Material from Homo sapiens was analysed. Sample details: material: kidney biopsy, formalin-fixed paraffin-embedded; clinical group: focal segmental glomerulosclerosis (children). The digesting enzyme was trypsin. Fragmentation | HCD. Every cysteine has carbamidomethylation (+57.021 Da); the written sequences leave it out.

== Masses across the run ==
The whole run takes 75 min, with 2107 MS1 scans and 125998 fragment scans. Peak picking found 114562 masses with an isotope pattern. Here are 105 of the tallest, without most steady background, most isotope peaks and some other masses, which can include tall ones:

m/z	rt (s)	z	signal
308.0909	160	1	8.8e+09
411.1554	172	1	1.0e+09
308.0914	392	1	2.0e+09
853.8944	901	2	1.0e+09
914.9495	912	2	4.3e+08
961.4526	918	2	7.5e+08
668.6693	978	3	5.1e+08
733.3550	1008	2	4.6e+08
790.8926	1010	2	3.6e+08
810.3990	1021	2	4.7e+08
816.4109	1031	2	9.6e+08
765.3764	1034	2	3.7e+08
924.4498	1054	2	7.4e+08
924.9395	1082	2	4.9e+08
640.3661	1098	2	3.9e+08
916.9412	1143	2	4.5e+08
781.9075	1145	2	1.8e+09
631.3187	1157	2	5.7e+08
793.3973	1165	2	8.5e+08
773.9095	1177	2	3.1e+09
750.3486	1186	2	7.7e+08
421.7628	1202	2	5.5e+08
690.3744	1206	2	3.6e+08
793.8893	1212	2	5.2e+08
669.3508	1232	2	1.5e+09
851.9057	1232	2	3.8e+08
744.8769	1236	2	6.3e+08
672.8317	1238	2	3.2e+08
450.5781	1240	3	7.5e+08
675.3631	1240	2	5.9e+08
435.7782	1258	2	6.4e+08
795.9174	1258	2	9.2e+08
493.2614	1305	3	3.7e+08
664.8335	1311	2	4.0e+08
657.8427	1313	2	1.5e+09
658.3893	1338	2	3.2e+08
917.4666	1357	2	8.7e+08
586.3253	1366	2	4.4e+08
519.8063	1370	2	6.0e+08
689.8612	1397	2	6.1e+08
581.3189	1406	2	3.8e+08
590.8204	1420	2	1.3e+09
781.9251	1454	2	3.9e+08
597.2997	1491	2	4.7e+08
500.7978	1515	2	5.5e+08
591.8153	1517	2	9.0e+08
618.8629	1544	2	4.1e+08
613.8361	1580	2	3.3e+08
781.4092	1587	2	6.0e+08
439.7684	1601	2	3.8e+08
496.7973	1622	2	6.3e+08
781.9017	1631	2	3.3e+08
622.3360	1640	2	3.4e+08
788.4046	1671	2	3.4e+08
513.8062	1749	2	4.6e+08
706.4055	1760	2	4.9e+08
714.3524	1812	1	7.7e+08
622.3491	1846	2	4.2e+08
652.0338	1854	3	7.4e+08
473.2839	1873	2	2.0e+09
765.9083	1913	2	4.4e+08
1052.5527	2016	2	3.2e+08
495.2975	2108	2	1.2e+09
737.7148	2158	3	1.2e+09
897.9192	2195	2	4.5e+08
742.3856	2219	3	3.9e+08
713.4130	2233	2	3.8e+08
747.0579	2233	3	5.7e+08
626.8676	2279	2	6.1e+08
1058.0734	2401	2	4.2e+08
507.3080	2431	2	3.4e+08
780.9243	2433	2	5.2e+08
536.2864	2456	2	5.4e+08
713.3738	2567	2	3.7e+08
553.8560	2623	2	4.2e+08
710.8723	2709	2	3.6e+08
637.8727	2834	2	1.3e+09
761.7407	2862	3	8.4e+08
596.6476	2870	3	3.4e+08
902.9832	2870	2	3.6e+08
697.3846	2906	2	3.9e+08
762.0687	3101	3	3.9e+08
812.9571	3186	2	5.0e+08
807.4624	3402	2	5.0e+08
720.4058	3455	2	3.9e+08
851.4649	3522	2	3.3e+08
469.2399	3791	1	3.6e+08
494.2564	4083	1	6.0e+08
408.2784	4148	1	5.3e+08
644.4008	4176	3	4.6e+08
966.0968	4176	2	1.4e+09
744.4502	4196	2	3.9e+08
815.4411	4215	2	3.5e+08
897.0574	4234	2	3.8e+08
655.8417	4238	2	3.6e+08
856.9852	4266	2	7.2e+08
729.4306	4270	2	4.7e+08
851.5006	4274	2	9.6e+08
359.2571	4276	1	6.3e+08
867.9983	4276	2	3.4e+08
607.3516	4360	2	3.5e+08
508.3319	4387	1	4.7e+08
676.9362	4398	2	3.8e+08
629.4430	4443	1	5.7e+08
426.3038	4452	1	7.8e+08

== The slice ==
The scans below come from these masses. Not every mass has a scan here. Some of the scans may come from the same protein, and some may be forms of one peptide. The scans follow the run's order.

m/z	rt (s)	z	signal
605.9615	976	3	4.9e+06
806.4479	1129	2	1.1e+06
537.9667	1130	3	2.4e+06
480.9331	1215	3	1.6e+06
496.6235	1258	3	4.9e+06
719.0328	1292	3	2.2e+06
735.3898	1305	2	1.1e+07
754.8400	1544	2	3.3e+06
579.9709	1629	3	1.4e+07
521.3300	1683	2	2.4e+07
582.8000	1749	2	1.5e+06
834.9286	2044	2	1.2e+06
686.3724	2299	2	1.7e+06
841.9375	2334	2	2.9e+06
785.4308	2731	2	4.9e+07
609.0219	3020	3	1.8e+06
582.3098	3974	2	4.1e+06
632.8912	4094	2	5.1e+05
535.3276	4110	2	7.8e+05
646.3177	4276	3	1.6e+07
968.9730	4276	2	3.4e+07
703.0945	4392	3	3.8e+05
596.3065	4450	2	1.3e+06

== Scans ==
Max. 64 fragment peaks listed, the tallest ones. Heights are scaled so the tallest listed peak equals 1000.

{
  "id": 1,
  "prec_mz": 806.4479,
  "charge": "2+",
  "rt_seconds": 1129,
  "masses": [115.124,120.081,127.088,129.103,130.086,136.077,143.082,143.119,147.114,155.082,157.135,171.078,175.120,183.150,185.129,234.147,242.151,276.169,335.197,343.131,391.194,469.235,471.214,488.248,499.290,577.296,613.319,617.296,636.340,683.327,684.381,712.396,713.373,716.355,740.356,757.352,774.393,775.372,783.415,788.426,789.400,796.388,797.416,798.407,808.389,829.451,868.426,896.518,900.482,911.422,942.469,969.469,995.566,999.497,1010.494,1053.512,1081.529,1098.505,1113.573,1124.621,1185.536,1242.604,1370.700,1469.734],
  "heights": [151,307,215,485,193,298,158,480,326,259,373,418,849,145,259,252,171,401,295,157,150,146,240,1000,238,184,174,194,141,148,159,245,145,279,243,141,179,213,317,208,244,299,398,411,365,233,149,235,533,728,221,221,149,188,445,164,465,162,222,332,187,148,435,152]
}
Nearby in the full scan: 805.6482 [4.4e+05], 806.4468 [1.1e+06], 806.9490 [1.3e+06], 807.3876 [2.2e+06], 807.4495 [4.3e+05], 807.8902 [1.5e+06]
Possible peptides: {"K(me)VGAENVAIVEPSER": "85%"}
Source protein: Sulfide:quinone oxidoreductase, mitochondrial (SQOR, Q9Y6N5)
Peak labels:
115.124	a1
175.120	y1
391.194	y3
471.214	y4-NH3
488.248	y4
499.290	b5
613.319	b6
617.296	y5
712.396	b7
716.355	y6
829.451	y7
896.518	b9
900.482	y8
1113.573	y10
1124.621	b11
1370.700	y13
1469.734	y14

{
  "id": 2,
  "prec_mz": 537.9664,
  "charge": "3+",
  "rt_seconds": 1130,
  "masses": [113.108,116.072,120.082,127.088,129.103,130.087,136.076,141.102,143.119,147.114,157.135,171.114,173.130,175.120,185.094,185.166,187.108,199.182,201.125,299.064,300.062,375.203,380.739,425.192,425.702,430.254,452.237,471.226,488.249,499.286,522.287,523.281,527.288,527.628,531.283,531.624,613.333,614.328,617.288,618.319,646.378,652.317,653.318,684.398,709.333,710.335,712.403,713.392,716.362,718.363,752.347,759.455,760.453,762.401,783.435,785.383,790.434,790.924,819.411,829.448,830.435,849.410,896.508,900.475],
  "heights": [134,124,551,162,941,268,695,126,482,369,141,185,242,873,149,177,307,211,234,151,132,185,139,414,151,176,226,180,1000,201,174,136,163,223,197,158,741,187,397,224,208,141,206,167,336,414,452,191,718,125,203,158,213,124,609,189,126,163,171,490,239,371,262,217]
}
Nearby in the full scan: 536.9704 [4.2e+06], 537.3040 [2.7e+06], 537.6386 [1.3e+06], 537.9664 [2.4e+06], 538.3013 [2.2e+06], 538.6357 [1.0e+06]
Same neutral mass as scan 1, at another charge and at about the same time. Recurring here: that scan's b7, b9, y1, y4, y5, y6, y7 and y8.
Possible peptides: {"K(me)VGAENVAIVEPSER": "65%", "KVGAE(me)NVAIVEPSER": "20%"}
Source protein: Sulfide:quinone oxidoreductase, mitochondrial (SQOR, Q9Y6N5)
Peak labels under the best match:
141.102	b3-H2O^2
175.120	y1
471.226	y4-NH3
488.249	y4
499.286	b5
613.333	b6
617.288	y5
712.403	b7
716.362	y6
783.435	b8
829.448	y7
896.508	b9
900.475	y8

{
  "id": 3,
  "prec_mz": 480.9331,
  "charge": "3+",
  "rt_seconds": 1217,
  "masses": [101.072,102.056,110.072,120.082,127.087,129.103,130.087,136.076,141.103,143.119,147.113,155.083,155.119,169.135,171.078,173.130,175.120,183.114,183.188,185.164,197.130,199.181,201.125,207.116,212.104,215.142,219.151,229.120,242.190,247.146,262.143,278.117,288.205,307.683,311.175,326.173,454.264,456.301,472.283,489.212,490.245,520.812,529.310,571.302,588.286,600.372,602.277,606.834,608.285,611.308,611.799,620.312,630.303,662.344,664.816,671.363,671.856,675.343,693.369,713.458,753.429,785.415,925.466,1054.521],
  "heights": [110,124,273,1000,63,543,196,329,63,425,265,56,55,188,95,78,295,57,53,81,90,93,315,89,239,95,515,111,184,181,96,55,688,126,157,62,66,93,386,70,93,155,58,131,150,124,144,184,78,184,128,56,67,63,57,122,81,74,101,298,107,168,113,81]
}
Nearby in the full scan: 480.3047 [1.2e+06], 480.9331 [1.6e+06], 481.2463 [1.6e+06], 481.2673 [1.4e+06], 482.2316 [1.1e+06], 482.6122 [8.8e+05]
Possible peptides: {"VEGDLK(me)GPEVDIR": "85%"}
Source protein: Neuroblast differentiation-associated protein AHNAK (AHNAK, Q09666)
Peak labels:
102.056	imm E
175.120	y1
201.125	a2
229.120	b2
288.205	y2
520.812	y9^2
606.834	y11^2
662.344	y12-H2O^2
671.363	y12^2
785.415	y7

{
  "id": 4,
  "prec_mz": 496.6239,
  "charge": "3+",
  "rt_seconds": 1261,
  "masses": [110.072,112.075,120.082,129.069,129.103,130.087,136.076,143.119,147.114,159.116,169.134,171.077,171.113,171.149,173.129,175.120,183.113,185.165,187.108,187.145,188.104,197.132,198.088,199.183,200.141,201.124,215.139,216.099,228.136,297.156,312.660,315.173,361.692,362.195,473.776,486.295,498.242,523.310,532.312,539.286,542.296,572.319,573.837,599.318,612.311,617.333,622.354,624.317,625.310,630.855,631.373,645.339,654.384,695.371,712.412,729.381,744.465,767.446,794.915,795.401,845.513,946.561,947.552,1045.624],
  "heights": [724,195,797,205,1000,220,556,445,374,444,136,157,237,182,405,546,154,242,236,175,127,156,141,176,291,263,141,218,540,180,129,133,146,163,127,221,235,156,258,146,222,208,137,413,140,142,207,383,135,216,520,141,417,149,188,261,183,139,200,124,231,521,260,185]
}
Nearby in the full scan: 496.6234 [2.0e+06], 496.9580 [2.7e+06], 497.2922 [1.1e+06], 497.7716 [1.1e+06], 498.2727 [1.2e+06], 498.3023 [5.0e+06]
Possible peptides: {"AGVNTVTTLVENK(me)K": "65%", "AGVNTVTTLVE(me)NKK": "25%"}
Source protein: Large ribosomal subunit protein eL8 (RPL7A, P62424)
Peak labels under the best match:
129.103	y1-H2O
130.087	y1-NH3
147.114	y1
200.141	a3
228.136	b3
473.776	y8^2
523.310	y9^2
532.312	y4
542.296	b6
573.837	y10^2
622.354	y11-NH3^2
630.855	y11^2
631.373	y5
744.465	y6
845.513	y7
946.561	y8
1045.624	y9

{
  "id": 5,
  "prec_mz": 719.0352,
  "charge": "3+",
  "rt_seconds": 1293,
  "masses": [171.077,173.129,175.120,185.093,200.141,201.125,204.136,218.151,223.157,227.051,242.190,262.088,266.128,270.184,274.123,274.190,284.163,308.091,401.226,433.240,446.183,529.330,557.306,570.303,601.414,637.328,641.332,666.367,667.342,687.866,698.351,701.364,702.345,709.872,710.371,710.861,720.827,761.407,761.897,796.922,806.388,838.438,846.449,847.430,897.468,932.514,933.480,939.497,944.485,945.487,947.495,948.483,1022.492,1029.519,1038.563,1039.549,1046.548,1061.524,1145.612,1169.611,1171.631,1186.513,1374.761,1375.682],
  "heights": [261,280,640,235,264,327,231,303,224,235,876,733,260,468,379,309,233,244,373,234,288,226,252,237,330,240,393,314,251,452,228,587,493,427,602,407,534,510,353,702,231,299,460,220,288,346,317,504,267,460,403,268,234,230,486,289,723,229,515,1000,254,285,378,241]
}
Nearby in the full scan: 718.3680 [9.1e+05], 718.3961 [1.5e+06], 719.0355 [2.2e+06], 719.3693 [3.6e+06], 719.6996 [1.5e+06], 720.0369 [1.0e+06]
Possible peptides: {"TCTTVAFTQVNSEDK(me)GALAK": "75%"}
Source protein: Large ribosomal subunit protein eL8 (RPL7A, P62424), if the peptide is right
Peak labels:
200.141	y2-H2O
201.125	y2-NH3
218.151	y2
262.088	b2
601.414	y6
637.328	y12^2
687.866	y13^2
761.407	y14^2
796.922	y15^2
846.449	y16^2
932.514	y9
947.495	y18^2
1029.519	y10-NH3
1046.548	y10
1145.612	y11

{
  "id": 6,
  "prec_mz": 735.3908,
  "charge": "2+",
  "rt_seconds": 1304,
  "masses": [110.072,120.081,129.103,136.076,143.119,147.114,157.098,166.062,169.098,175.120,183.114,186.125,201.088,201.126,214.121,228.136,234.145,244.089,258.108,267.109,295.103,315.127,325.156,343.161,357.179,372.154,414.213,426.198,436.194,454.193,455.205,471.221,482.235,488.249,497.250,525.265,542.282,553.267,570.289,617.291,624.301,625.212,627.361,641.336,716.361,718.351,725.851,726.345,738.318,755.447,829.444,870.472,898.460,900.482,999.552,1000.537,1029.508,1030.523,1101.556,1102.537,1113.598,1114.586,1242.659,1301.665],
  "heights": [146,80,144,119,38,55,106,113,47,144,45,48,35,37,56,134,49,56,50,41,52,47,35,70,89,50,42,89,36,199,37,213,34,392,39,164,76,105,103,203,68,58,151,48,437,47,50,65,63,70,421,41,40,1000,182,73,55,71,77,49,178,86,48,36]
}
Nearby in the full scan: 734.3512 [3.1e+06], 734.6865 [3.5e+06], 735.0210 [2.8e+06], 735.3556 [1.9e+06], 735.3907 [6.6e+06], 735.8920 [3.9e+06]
Relative to scan 1, the neutral mass is about 142.11 Da lighter. Recurring here: scan 1's y1, y4, y5, y6, y7, y8 and y10. Shifted by that mass: scan 1's b5 to 357.179 (b4 here), b7 to 570.289 (b6 here).
Possible peptides: {"VGAENVAIVEPSER": "99%"}
Source protein: Sulfide:quinone oxidoreductase, mitochondrial (SQOR, Q9Y6N5)
Peak labels:
129.103	a2
157.098	b2
175.120	y1
186.125	internal-NV-CO
201.088	internal-AE
214.121	internal-NV
228.136	b3
258.108	internal-GAE
343.161	internal-ENV
357.179	b4
372.154	internal-GAEN
454.193	b5-NH3
471.221	b5
488.249	y4
553.267	b6-NH3
570.289	b6
617.291	y5
624.301	b7-NH3
716.361	y6
829.444	y7
900.482	y8
999.552	y9
1113.598	y10

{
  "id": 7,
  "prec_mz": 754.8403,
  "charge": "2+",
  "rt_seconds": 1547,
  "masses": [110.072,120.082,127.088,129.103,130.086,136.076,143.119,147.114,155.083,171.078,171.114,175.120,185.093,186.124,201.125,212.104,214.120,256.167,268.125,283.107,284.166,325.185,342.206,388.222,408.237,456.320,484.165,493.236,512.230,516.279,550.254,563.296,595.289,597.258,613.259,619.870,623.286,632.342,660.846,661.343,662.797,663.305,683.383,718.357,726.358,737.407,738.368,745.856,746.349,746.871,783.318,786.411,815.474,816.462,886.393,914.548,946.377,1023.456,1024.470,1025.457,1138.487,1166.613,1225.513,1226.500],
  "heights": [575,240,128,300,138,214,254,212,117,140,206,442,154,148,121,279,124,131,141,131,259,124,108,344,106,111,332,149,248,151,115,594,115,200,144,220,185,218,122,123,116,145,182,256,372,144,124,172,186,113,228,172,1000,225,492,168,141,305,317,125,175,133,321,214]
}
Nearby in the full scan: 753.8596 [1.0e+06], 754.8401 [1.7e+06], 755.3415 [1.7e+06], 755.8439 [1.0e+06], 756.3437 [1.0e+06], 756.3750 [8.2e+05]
Possible peptides: {"(fo)-GVVSDHCYPFSGR": "85%"}
Source protein: Tubulointerstitial nephritis antigen-like (TINAGL1, Q9GZM7)
Peak labels:
110.072	imm H
120.082	imm F
136.076	imm Y
175.120	y1
185.093	b2
256.167	a3
284.166	b3
512.230	y8^2
563.296	y5
595.289	a6
613.259	y10^2
623.286	b6
662.797	y11^2
726.358	y6
783.318	b7
886.393	y7
946.377	b8
1023.456	y8
1138.487	y9
1225.513	y10

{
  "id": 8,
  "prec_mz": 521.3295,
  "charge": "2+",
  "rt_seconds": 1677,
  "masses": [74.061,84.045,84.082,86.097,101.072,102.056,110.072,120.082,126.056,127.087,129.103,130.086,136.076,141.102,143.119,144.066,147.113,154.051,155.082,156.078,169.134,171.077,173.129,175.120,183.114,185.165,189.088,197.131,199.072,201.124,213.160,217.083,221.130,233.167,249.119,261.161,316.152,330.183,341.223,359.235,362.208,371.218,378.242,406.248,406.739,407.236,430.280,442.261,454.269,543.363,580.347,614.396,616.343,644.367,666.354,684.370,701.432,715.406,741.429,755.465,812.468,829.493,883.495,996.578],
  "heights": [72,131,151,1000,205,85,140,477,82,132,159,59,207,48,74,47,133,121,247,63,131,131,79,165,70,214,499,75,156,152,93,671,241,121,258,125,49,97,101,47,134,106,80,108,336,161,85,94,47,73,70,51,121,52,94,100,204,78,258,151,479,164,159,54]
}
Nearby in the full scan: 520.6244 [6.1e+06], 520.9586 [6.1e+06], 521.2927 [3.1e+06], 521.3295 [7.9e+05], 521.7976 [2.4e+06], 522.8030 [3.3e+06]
Possible peptides: {"VLQSALAAIR": "99%"}
Source protein: Interleukin enhancer-binding factor 2 (ILF2, Q12905)
Peak labels:
84.045	imm Q-NH3
86.097	imm L/I
101.072	imm Q
175.120	y1
185.165	a2
213.160	b2
341.223	b3
406.248	y8-H2O^2
406.739	y8-NH3^2
430.280	y4
543.363	y5
614.396	y6
701.432	y7
812.468	y8-NH3
829.493	y8

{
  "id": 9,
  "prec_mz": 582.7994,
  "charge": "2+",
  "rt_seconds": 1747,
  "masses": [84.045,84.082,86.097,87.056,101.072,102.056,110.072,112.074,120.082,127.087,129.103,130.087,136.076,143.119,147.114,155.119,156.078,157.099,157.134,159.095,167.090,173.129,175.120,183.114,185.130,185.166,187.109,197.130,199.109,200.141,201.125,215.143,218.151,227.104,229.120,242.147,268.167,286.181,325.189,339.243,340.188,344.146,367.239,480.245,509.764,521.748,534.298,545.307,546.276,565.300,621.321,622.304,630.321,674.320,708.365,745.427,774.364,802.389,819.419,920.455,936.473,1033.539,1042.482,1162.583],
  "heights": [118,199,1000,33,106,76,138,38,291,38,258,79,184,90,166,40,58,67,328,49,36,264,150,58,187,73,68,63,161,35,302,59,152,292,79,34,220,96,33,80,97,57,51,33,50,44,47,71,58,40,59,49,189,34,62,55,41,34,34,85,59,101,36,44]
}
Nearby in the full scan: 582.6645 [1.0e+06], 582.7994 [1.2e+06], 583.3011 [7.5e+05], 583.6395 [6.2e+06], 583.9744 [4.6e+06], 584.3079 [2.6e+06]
Possible peptides: {"DIDISSPE(me)FK": "70%"}
Source protein: Neuroblast differentiation-associated protein AHNAK (AHNAK, Q09666), if the peptide is right
Peak labels:
84.082	imm K-NH3
86.097	imm L/I
120.082	imm F
129.103	y1-H2O
130.087	y1-NH3
147.114	y1
201.125	a2
229.120	b2
344.146	b3
534.298	y4
621.321	y5
708.365	y6
936.473	y8

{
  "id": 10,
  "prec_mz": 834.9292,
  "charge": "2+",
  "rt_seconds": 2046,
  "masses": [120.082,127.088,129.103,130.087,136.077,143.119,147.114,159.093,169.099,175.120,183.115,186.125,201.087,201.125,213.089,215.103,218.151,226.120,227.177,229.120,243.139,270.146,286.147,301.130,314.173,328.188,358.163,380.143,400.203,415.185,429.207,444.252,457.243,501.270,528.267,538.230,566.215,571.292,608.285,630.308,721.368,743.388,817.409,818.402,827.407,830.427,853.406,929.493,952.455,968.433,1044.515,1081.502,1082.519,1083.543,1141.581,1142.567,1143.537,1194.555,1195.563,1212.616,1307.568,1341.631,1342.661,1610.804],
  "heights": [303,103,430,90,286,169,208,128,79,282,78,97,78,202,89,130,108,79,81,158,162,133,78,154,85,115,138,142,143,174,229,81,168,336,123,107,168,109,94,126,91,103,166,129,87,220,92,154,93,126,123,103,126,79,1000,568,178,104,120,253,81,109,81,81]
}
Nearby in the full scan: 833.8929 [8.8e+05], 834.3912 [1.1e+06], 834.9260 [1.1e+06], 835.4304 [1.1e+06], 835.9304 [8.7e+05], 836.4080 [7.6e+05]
Possible peptides: unassigned

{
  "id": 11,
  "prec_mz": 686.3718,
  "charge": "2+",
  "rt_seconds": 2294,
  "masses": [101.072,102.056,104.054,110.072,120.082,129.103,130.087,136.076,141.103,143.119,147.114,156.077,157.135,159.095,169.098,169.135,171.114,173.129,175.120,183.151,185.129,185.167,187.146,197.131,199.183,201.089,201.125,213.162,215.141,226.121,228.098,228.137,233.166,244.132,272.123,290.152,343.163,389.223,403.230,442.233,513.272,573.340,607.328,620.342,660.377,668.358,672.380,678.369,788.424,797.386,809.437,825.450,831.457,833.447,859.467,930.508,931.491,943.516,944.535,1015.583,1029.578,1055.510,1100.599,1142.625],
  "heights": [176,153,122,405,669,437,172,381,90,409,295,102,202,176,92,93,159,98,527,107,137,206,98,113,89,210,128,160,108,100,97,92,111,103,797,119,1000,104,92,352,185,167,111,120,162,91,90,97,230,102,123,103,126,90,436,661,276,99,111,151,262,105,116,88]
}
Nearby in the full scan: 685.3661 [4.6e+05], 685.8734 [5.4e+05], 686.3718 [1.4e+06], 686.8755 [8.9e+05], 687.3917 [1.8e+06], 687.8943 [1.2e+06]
Possible peptides: {"(fo)-TAAAVAAQSGILDR": "90%"}
Source protein: Sulfide:quinone oxidoreductase, mitochondrial (SQOR, Q9Y6N5)
Peak labels:
101.072	imm Q
102.056	a1
143.119	internal-AV-CO
171.114	internal-AV
175.120	y1
201.089	b2
244.132	a3
272.123	b3
290.152	y2
343.163	b4
403.230	y3
442.233	b5
513.272	b6
573.340	y5
660.377	y6
788.424	y7
859.467	y8
930.508	y9
1029.578	y10
1100.599	y11

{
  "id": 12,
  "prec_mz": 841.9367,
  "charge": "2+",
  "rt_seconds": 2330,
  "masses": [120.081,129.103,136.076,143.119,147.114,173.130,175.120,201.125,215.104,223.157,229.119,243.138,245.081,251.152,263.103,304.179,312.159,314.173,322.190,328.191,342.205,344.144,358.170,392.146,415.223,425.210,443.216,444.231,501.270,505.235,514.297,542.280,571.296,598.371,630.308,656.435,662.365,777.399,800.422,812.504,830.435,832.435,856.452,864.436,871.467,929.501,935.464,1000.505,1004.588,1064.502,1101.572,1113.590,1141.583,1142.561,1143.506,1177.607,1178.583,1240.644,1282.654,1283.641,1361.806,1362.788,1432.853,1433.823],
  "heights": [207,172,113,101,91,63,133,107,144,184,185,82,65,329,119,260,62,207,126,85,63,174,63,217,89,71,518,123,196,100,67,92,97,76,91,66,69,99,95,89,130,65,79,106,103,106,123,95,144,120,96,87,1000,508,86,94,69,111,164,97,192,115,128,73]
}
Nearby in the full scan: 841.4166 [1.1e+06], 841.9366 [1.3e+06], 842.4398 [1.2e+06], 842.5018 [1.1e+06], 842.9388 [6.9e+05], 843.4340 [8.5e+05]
Possible peptides: {"VDVEVPDVSLEGPE(me)GK": "80%"}
Source protein: Neuroblast differentiation-associated protein AHNAK (AHNAK, Q09666), if the peptide is right
Peak labels:
129.103	y1-H2O
147.114	y1
215.104	b2
312.159	internal-VPD
314.173	b3
328.191	internal-VEV
415.223	a4
425.210	b4-H2O
443.216	b4
501.270	y5
571.296	y11^2
630.308	y6
830.435	y8
929.501	y9
1141.583	y11
1240.644	y12

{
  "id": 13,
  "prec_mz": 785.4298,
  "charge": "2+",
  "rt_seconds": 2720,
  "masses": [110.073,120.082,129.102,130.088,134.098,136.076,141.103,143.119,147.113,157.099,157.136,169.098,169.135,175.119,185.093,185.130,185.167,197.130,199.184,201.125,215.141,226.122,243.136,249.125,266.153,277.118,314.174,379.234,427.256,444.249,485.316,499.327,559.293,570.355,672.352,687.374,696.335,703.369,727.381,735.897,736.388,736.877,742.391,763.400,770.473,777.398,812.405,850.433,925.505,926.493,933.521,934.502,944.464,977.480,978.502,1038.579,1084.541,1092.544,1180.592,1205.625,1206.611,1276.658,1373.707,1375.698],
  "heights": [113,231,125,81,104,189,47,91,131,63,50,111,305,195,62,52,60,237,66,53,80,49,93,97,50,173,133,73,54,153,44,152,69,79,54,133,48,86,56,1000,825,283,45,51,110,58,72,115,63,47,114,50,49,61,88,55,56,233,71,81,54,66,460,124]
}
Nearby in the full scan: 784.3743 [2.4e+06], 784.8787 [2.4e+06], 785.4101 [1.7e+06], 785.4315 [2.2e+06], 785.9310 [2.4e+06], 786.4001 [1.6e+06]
Possible peptides: {"VPPAINQFTQALDR": "99%"}
Source protein: Large ribosomal subunit protein eL8 (RPL7A, P62424)
Peak labels:
120.082	imm F
169.135	a2
175.119	y1
197.130	b2
379.234	internal-PPAI
687.374	y12^2
703.369	y6
727.381	y13-NH3^2
735.897	y13^2
850.433	y7
978.502	y8
1092.544	y9
1205.625	y10
1276.658	y11
1373.707	y12

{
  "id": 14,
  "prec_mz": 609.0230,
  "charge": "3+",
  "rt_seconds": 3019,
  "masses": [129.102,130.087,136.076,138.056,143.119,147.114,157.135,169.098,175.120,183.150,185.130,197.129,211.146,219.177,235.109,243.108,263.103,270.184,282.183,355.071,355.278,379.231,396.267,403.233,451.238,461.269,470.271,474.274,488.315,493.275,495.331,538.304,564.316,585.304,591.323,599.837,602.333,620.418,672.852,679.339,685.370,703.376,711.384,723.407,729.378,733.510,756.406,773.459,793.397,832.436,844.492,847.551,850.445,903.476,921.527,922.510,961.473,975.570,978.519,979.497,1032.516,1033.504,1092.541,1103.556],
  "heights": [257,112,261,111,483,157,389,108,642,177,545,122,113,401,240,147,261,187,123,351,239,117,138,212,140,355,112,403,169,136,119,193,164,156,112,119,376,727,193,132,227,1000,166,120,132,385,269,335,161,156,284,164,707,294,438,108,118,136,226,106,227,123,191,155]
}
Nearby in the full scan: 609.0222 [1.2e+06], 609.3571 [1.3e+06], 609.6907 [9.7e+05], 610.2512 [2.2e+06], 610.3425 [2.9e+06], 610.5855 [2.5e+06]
Relative to scan 13, this peptide measures about 255.20 Da heavier. Shared peaks include scan 13's y1, y6, y7, y8 and y9.
Possible peptides: {"LK(me)VPPAINQFTQALDR": "85%"}
Source protein: Large ribosomal subunit protein eL8 (RPL7A, P62424)
Peak labels:
175.120	y1
282.183	internal-PAI
355.278	b3
403.233	y3
474.274	y4
488.315	b9^2
585.304	y5-NH3
602.333	y5
620.418	b6
685.370	y6-H2O
703.376	y6
733.510	b7
832.436	y7-H2O
847.551	b8
850.445	y7
961.473	y8-NH3
978.519	y8
1092.541	y9

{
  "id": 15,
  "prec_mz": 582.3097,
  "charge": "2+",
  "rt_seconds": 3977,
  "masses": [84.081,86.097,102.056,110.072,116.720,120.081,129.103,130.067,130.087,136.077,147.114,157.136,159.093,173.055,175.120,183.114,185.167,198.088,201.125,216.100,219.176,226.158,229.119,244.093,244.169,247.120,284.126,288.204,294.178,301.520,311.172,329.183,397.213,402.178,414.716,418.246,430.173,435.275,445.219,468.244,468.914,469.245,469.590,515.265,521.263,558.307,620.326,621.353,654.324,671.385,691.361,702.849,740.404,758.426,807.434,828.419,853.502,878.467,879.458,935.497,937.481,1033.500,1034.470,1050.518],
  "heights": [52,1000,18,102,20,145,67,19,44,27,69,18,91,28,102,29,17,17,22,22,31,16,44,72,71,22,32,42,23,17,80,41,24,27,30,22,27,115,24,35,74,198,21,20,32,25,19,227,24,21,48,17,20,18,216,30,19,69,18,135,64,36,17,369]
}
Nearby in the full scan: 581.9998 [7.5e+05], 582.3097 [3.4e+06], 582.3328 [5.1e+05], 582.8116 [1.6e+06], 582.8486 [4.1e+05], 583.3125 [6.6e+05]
Possible peptides: {"LDGAWWFLR": "99%"}
Source protein: Tubulointerstitial nephritis antigen-like (TINAGL1, Q9GZM7)
Peak labels:
86.097	imm L/I
120.081	imm F
159.093	imm W
173.055	internal-DG
175.120	y1
201.125	a2
229.119	b2
244.093	internal-DGA
288.204	y2
418.246	y3-NH3
430.173	internal-DGAW
435.275	y3
468.244	y7^2
621.353	y4
807.434	y5
878.467	y6
935.497	y7
1033.500	y8-NH3
1050.518	y8

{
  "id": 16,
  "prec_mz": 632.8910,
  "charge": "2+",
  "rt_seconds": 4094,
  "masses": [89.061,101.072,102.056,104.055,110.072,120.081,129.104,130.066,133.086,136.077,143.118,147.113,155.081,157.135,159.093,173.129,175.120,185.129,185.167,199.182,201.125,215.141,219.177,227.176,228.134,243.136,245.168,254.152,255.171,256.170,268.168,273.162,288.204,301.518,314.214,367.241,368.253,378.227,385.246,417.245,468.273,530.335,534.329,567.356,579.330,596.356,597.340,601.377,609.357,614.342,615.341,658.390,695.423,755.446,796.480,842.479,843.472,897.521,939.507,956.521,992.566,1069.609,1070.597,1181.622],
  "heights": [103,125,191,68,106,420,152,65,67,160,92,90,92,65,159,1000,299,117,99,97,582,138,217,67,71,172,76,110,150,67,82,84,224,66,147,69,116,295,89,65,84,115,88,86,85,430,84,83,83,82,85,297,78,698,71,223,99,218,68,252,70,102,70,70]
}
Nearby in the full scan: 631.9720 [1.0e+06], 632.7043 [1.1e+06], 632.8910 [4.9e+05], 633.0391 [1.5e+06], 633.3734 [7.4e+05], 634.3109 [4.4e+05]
Possible peptides: {"(fo)-ILITTVPPNLR": "85%"}
Source protein: Interleukin enhancer-binding factor 2 (ILF2, Q12905)
Peak labels:
175.120	y1
227.176	a2
255.171	b2
288.204	y2
368.253	b3
579.330	y5-NH3
596.356	y5
695.423	y6
796.480	y7
897.521	y8

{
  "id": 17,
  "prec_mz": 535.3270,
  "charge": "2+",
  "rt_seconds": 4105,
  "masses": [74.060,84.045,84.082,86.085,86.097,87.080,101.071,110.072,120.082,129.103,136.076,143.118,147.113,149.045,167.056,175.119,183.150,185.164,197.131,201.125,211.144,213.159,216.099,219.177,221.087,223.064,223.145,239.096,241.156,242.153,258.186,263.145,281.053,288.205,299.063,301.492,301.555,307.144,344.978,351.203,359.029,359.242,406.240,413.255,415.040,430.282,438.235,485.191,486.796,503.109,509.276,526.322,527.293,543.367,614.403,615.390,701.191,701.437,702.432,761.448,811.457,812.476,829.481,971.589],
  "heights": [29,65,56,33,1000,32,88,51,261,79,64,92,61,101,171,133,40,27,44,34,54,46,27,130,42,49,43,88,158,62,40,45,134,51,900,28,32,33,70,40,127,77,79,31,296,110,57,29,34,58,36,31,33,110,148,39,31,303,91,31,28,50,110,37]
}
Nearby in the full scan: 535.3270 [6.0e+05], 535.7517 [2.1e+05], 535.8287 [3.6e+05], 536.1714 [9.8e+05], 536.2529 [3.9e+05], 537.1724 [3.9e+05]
Compared with scan 8, this peptide measures about 27.99 Da heavier. Recurring here: scan 8's y1, y4, y5, y6, y7 and y8. Shifted by that mass: that scan's b2 to 241.156.
Possible peptides: {"(fo)-VLQSALAAIR": "85%"}
Source protein: Interleukin enhancer-binding factor 2 (ILF2, Q12905)
Peak labels:
84.045	imm Q-NH3
86.097	imm L/I
101.071	imm Q
175.119	y1
213.159	a2
216.099	internal-QS
223.145	b2-H2O
241.156	b2
242.153	internal-LQ
288.205	y2
351.203	b3-H2O
359.242	y3
406.240	y8-H2O^2
413.255	y4-NH3
430.282	y4
438.235	b4-H2O
509.276	b5-H2O
526.322	precursor-H2O^2
527.293	b5
543.367	y5
614.403	y6
701.437	y7
812.476	y8-NH3
829.481	y8

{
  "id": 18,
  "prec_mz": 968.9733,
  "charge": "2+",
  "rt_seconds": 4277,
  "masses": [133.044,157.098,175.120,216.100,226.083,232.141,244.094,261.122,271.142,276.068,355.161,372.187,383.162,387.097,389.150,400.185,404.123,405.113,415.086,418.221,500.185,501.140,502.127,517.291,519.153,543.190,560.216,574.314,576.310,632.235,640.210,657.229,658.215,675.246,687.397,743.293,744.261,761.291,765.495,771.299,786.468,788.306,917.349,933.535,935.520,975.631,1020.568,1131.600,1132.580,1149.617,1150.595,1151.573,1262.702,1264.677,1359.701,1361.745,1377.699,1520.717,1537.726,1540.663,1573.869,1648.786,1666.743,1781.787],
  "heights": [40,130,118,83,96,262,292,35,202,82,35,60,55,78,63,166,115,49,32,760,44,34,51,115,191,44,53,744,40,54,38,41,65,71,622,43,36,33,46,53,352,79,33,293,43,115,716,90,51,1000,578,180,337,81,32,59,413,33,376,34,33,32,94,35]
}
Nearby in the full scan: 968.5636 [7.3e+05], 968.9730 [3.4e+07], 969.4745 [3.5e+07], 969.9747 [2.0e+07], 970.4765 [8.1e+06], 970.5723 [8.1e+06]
Possible peptides: {"GVNECDIESFVLGVWGR": "99%"}
Source protein: Tubulointerstitial nephritis antigen-like (TINAGL1, Q9GZM7)
Peak labels:
133.044	imm C(cam)
157.098	b2
175.120	y1
216.100	internal-NE-CO
226.083	internal-NE-H2O
232.141	y2
244.094	internal-NE
271.142	b3
276.068	internal-CD
372.187	a4
383.162	b4-NH3
387.097	internal-ECD-H2O
389.150	internal-CDI
400.185	b4
404.123	internal-NEC
405.113	internal-ECD
418.221	y3
517.291	y4
519.153	internal-NECD
543.190	b5-NH3
560.216	b5
574.314	y5
657.229	b6-H2O
658.215	b6-NH3
675.246	b6
687.397	y6
771.299	b7-NH3
786.468	y7
933.535	y8
1020.568	y9
1131.600	y10-H2O
1132.580	y10-NH3
1149.617	y10
1262.702	y11
1359.701	y12-H2O
1520.717	y13-NH3
1648.786	y14-H2O

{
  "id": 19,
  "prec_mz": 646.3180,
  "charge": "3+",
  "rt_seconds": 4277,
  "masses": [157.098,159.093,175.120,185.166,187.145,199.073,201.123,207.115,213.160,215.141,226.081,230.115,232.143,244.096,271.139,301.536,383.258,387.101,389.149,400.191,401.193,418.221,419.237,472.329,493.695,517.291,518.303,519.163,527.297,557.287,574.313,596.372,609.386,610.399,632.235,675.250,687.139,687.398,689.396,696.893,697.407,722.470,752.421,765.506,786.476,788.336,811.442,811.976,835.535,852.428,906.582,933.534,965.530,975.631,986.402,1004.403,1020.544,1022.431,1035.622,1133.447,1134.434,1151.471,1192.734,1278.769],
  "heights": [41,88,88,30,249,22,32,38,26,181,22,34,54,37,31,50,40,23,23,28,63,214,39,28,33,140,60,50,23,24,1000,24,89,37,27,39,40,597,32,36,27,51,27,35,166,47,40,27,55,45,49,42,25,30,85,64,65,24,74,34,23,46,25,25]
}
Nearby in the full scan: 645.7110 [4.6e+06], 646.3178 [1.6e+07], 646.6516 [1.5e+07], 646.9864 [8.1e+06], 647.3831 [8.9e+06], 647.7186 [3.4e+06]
The same neutral mass as scan 18, at another charge and at about the same time. Recurring here: that scan's y1, y2, y3, y4, y5, y6, y7 and y8.
Possible peptides: {"GVNECDIESFVLGVWGR": "99%"}
Source protein: Tubulointerstitial nephritis antigen-like (TINAGL1, Q9GZM7)
Peak labels:
157.098	b2
159.093	imm W
175.120	y1
185.166	internal-VL-CO
213.160	internal-VL
226.081	internal-NE-H2O
232.143	y2
244.096	internal-NE
271.139	b3
389.149	internal-CDI
400.191	b4
401.193	y3-NH3
418.221	y3
517.291	y4
557.287	y5-NH3
574.313	y5
675.250	b6
687.398	y6
786.476	y7
788.336	b7
933.534	y8
986.402	b9-H2O
1004.403	b9
1134.434	b10-NH3
1151.471	b10

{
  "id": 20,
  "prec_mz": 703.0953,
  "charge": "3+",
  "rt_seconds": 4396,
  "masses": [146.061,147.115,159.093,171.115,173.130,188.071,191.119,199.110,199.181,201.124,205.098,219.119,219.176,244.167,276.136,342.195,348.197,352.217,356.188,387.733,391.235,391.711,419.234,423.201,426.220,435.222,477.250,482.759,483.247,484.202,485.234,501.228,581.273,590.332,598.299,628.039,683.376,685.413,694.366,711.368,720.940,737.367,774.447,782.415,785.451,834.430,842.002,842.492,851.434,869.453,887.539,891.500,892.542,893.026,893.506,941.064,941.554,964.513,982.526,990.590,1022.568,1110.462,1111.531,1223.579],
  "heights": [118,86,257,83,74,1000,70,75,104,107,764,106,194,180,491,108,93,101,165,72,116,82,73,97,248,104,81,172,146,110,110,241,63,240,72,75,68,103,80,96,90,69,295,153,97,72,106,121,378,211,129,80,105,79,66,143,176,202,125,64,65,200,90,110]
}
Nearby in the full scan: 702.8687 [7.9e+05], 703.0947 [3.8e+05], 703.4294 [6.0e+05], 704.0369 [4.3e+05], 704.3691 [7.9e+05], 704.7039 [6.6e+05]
Possible peptides: {"ILPTLEAVAALGNK(me)VVESLR": "25%", "ILPTLEAVAALGNKVVE(me)SLR": "10%"}
Source protein: Interleukin enhancer-binding factor 2 (ILF2, Q12905), if the peptide is right
Peak labels under the best match:
199.181	a2
685.413	y13^2
720.940	y14^2
785.451	y15^2
842.002	y16^2
941.554	y8-NH3

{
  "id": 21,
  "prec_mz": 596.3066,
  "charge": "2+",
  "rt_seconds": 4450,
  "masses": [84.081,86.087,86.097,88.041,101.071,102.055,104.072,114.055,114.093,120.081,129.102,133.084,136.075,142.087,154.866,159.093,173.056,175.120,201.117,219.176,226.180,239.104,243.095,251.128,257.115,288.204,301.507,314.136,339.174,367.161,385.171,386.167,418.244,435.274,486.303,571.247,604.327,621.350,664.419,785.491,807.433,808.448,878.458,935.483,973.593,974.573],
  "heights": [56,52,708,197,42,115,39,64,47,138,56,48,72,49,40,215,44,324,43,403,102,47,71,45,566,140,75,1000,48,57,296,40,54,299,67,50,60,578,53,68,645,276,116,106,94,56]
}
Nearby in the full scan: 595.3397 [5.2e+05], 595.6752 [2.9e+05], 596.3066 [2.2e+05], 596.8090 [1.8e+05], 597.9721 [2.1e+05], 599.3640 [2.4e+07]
Against scan 15, this peptide measures about 27.99 Da heavier. Shared peaks include that scan's y1, y2, y3, y4, y5, y6 and y7. Moved by the same mass: that scan's b2 to 257.115.
Possible peptides: {"(fo)-LDGAWWFLR": "90%"}
Source protein: Tubulointerstitial nephritis antigen-like (TINAGL1, Q9GZM7)
Peak labels:
86.097	imm L/I
88.041	imm D
114.093	a1
120.081	imm F
142.087	b1
159.093	imm W
173.056	internal-DG
175.120	y1
239.104	b2-H2O
257.115	b2
288.204	y2
314.136	b3
367.161	b4-H2O
385.171	b4
418.244	y3-NH3
435.274	y3
571.247	b5
604.327	y4-NH3
621.350	y4
807.433	y5
878.458	y6
935.483	y7

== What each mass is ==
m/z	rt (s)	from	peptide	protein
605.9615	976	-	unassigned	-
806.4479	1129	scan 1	K(me)VGAENVAIVEPSER	SQOR
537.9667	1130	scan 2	K(me)VGAENVAIVEPSER (site uncertain)	SQOR
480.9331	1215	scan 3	VEGDLK(me)GPEVDIR	AHNAK
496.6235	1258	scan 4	AGVNTVTTLVENK(me)K (site uncertain)	RPL7A
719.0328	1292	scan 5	TCTTVAFTQVNSEDK(me)GALAK (uncertain)	RPL7A, if the peptide is right
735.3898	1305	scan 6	VGAENVAIVEPSER	SQOR
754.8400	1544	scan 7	(fo)-GVVSDHCYPFSGR	TINAGL1
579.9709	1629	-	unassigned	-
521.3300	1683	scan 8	VLQSALAAIR	ILF2
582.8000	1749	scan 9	DIDISSPE(me)FK (uncertain)	AHNAK, if the peptide is right
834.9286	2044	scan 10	unassigned	-
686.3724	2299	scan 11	(fo)-TAAAVAAQSGILDR	SQOR
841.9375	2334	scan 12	VDVEVPDVSLEGPE(me)GK (uncertain)	AHNAK, if the peptide is right
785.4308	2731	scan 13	VPPAINQFTQALDR	RPL7A
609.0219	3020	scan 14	LK(me)VPPAINQFTQALDR	RPL7A
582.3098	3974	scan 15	LDGAWWFLR	TINAGL1
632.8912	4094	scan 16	(fo)-ILITTVPPNLR	ILF2
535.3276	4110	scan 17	(fo)-VLQSALAAIR	ILF2
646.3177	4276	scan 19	GVNECDIESFVLGVWGR	TINAGL1
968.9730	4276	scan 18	GVNECDIESFVLGVWGR	TINAGL1
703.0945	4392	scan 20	ILPTLEAVAALGNK(me)VVESLR (only a guess)	ILF2, if the peptide is right
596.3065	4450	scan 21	(fo)-LDGAWWFLR	TINAGL1

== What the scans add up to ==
- Scans 1, 2, 6 and 11: 3 peptides of Sulfide:quinone oxidoreductase, mitochondrial (SQOR, Q9Y6N5). These scans cover residues 65-79 and 345-358 of its 450 residues.
- Scans 4, 13 and 14: 3 peptides of Large ribosomal subunit protein eL8 (RPL7A, P62424). These scans cover residues 74-89 and 138-151 of its 266 residues. Scan 5 may belong here too.
- Scans 7, 15, 18, 19 and 21: 3 peptides of Tubulointerstitial nephritis antigen-like (TINAGL1, Q9GZM7). These scans cover residues 275-283, 286-298 and 442-458 of its 467 residues.
- Scans 8, 16 and 17: 2 peptides of Interleukin enhancer-binding factor 2 (ILF2, Q12905). These scans cover residues 175-185 and 197-206 of its 390 residues. Scan 20 may belong here too.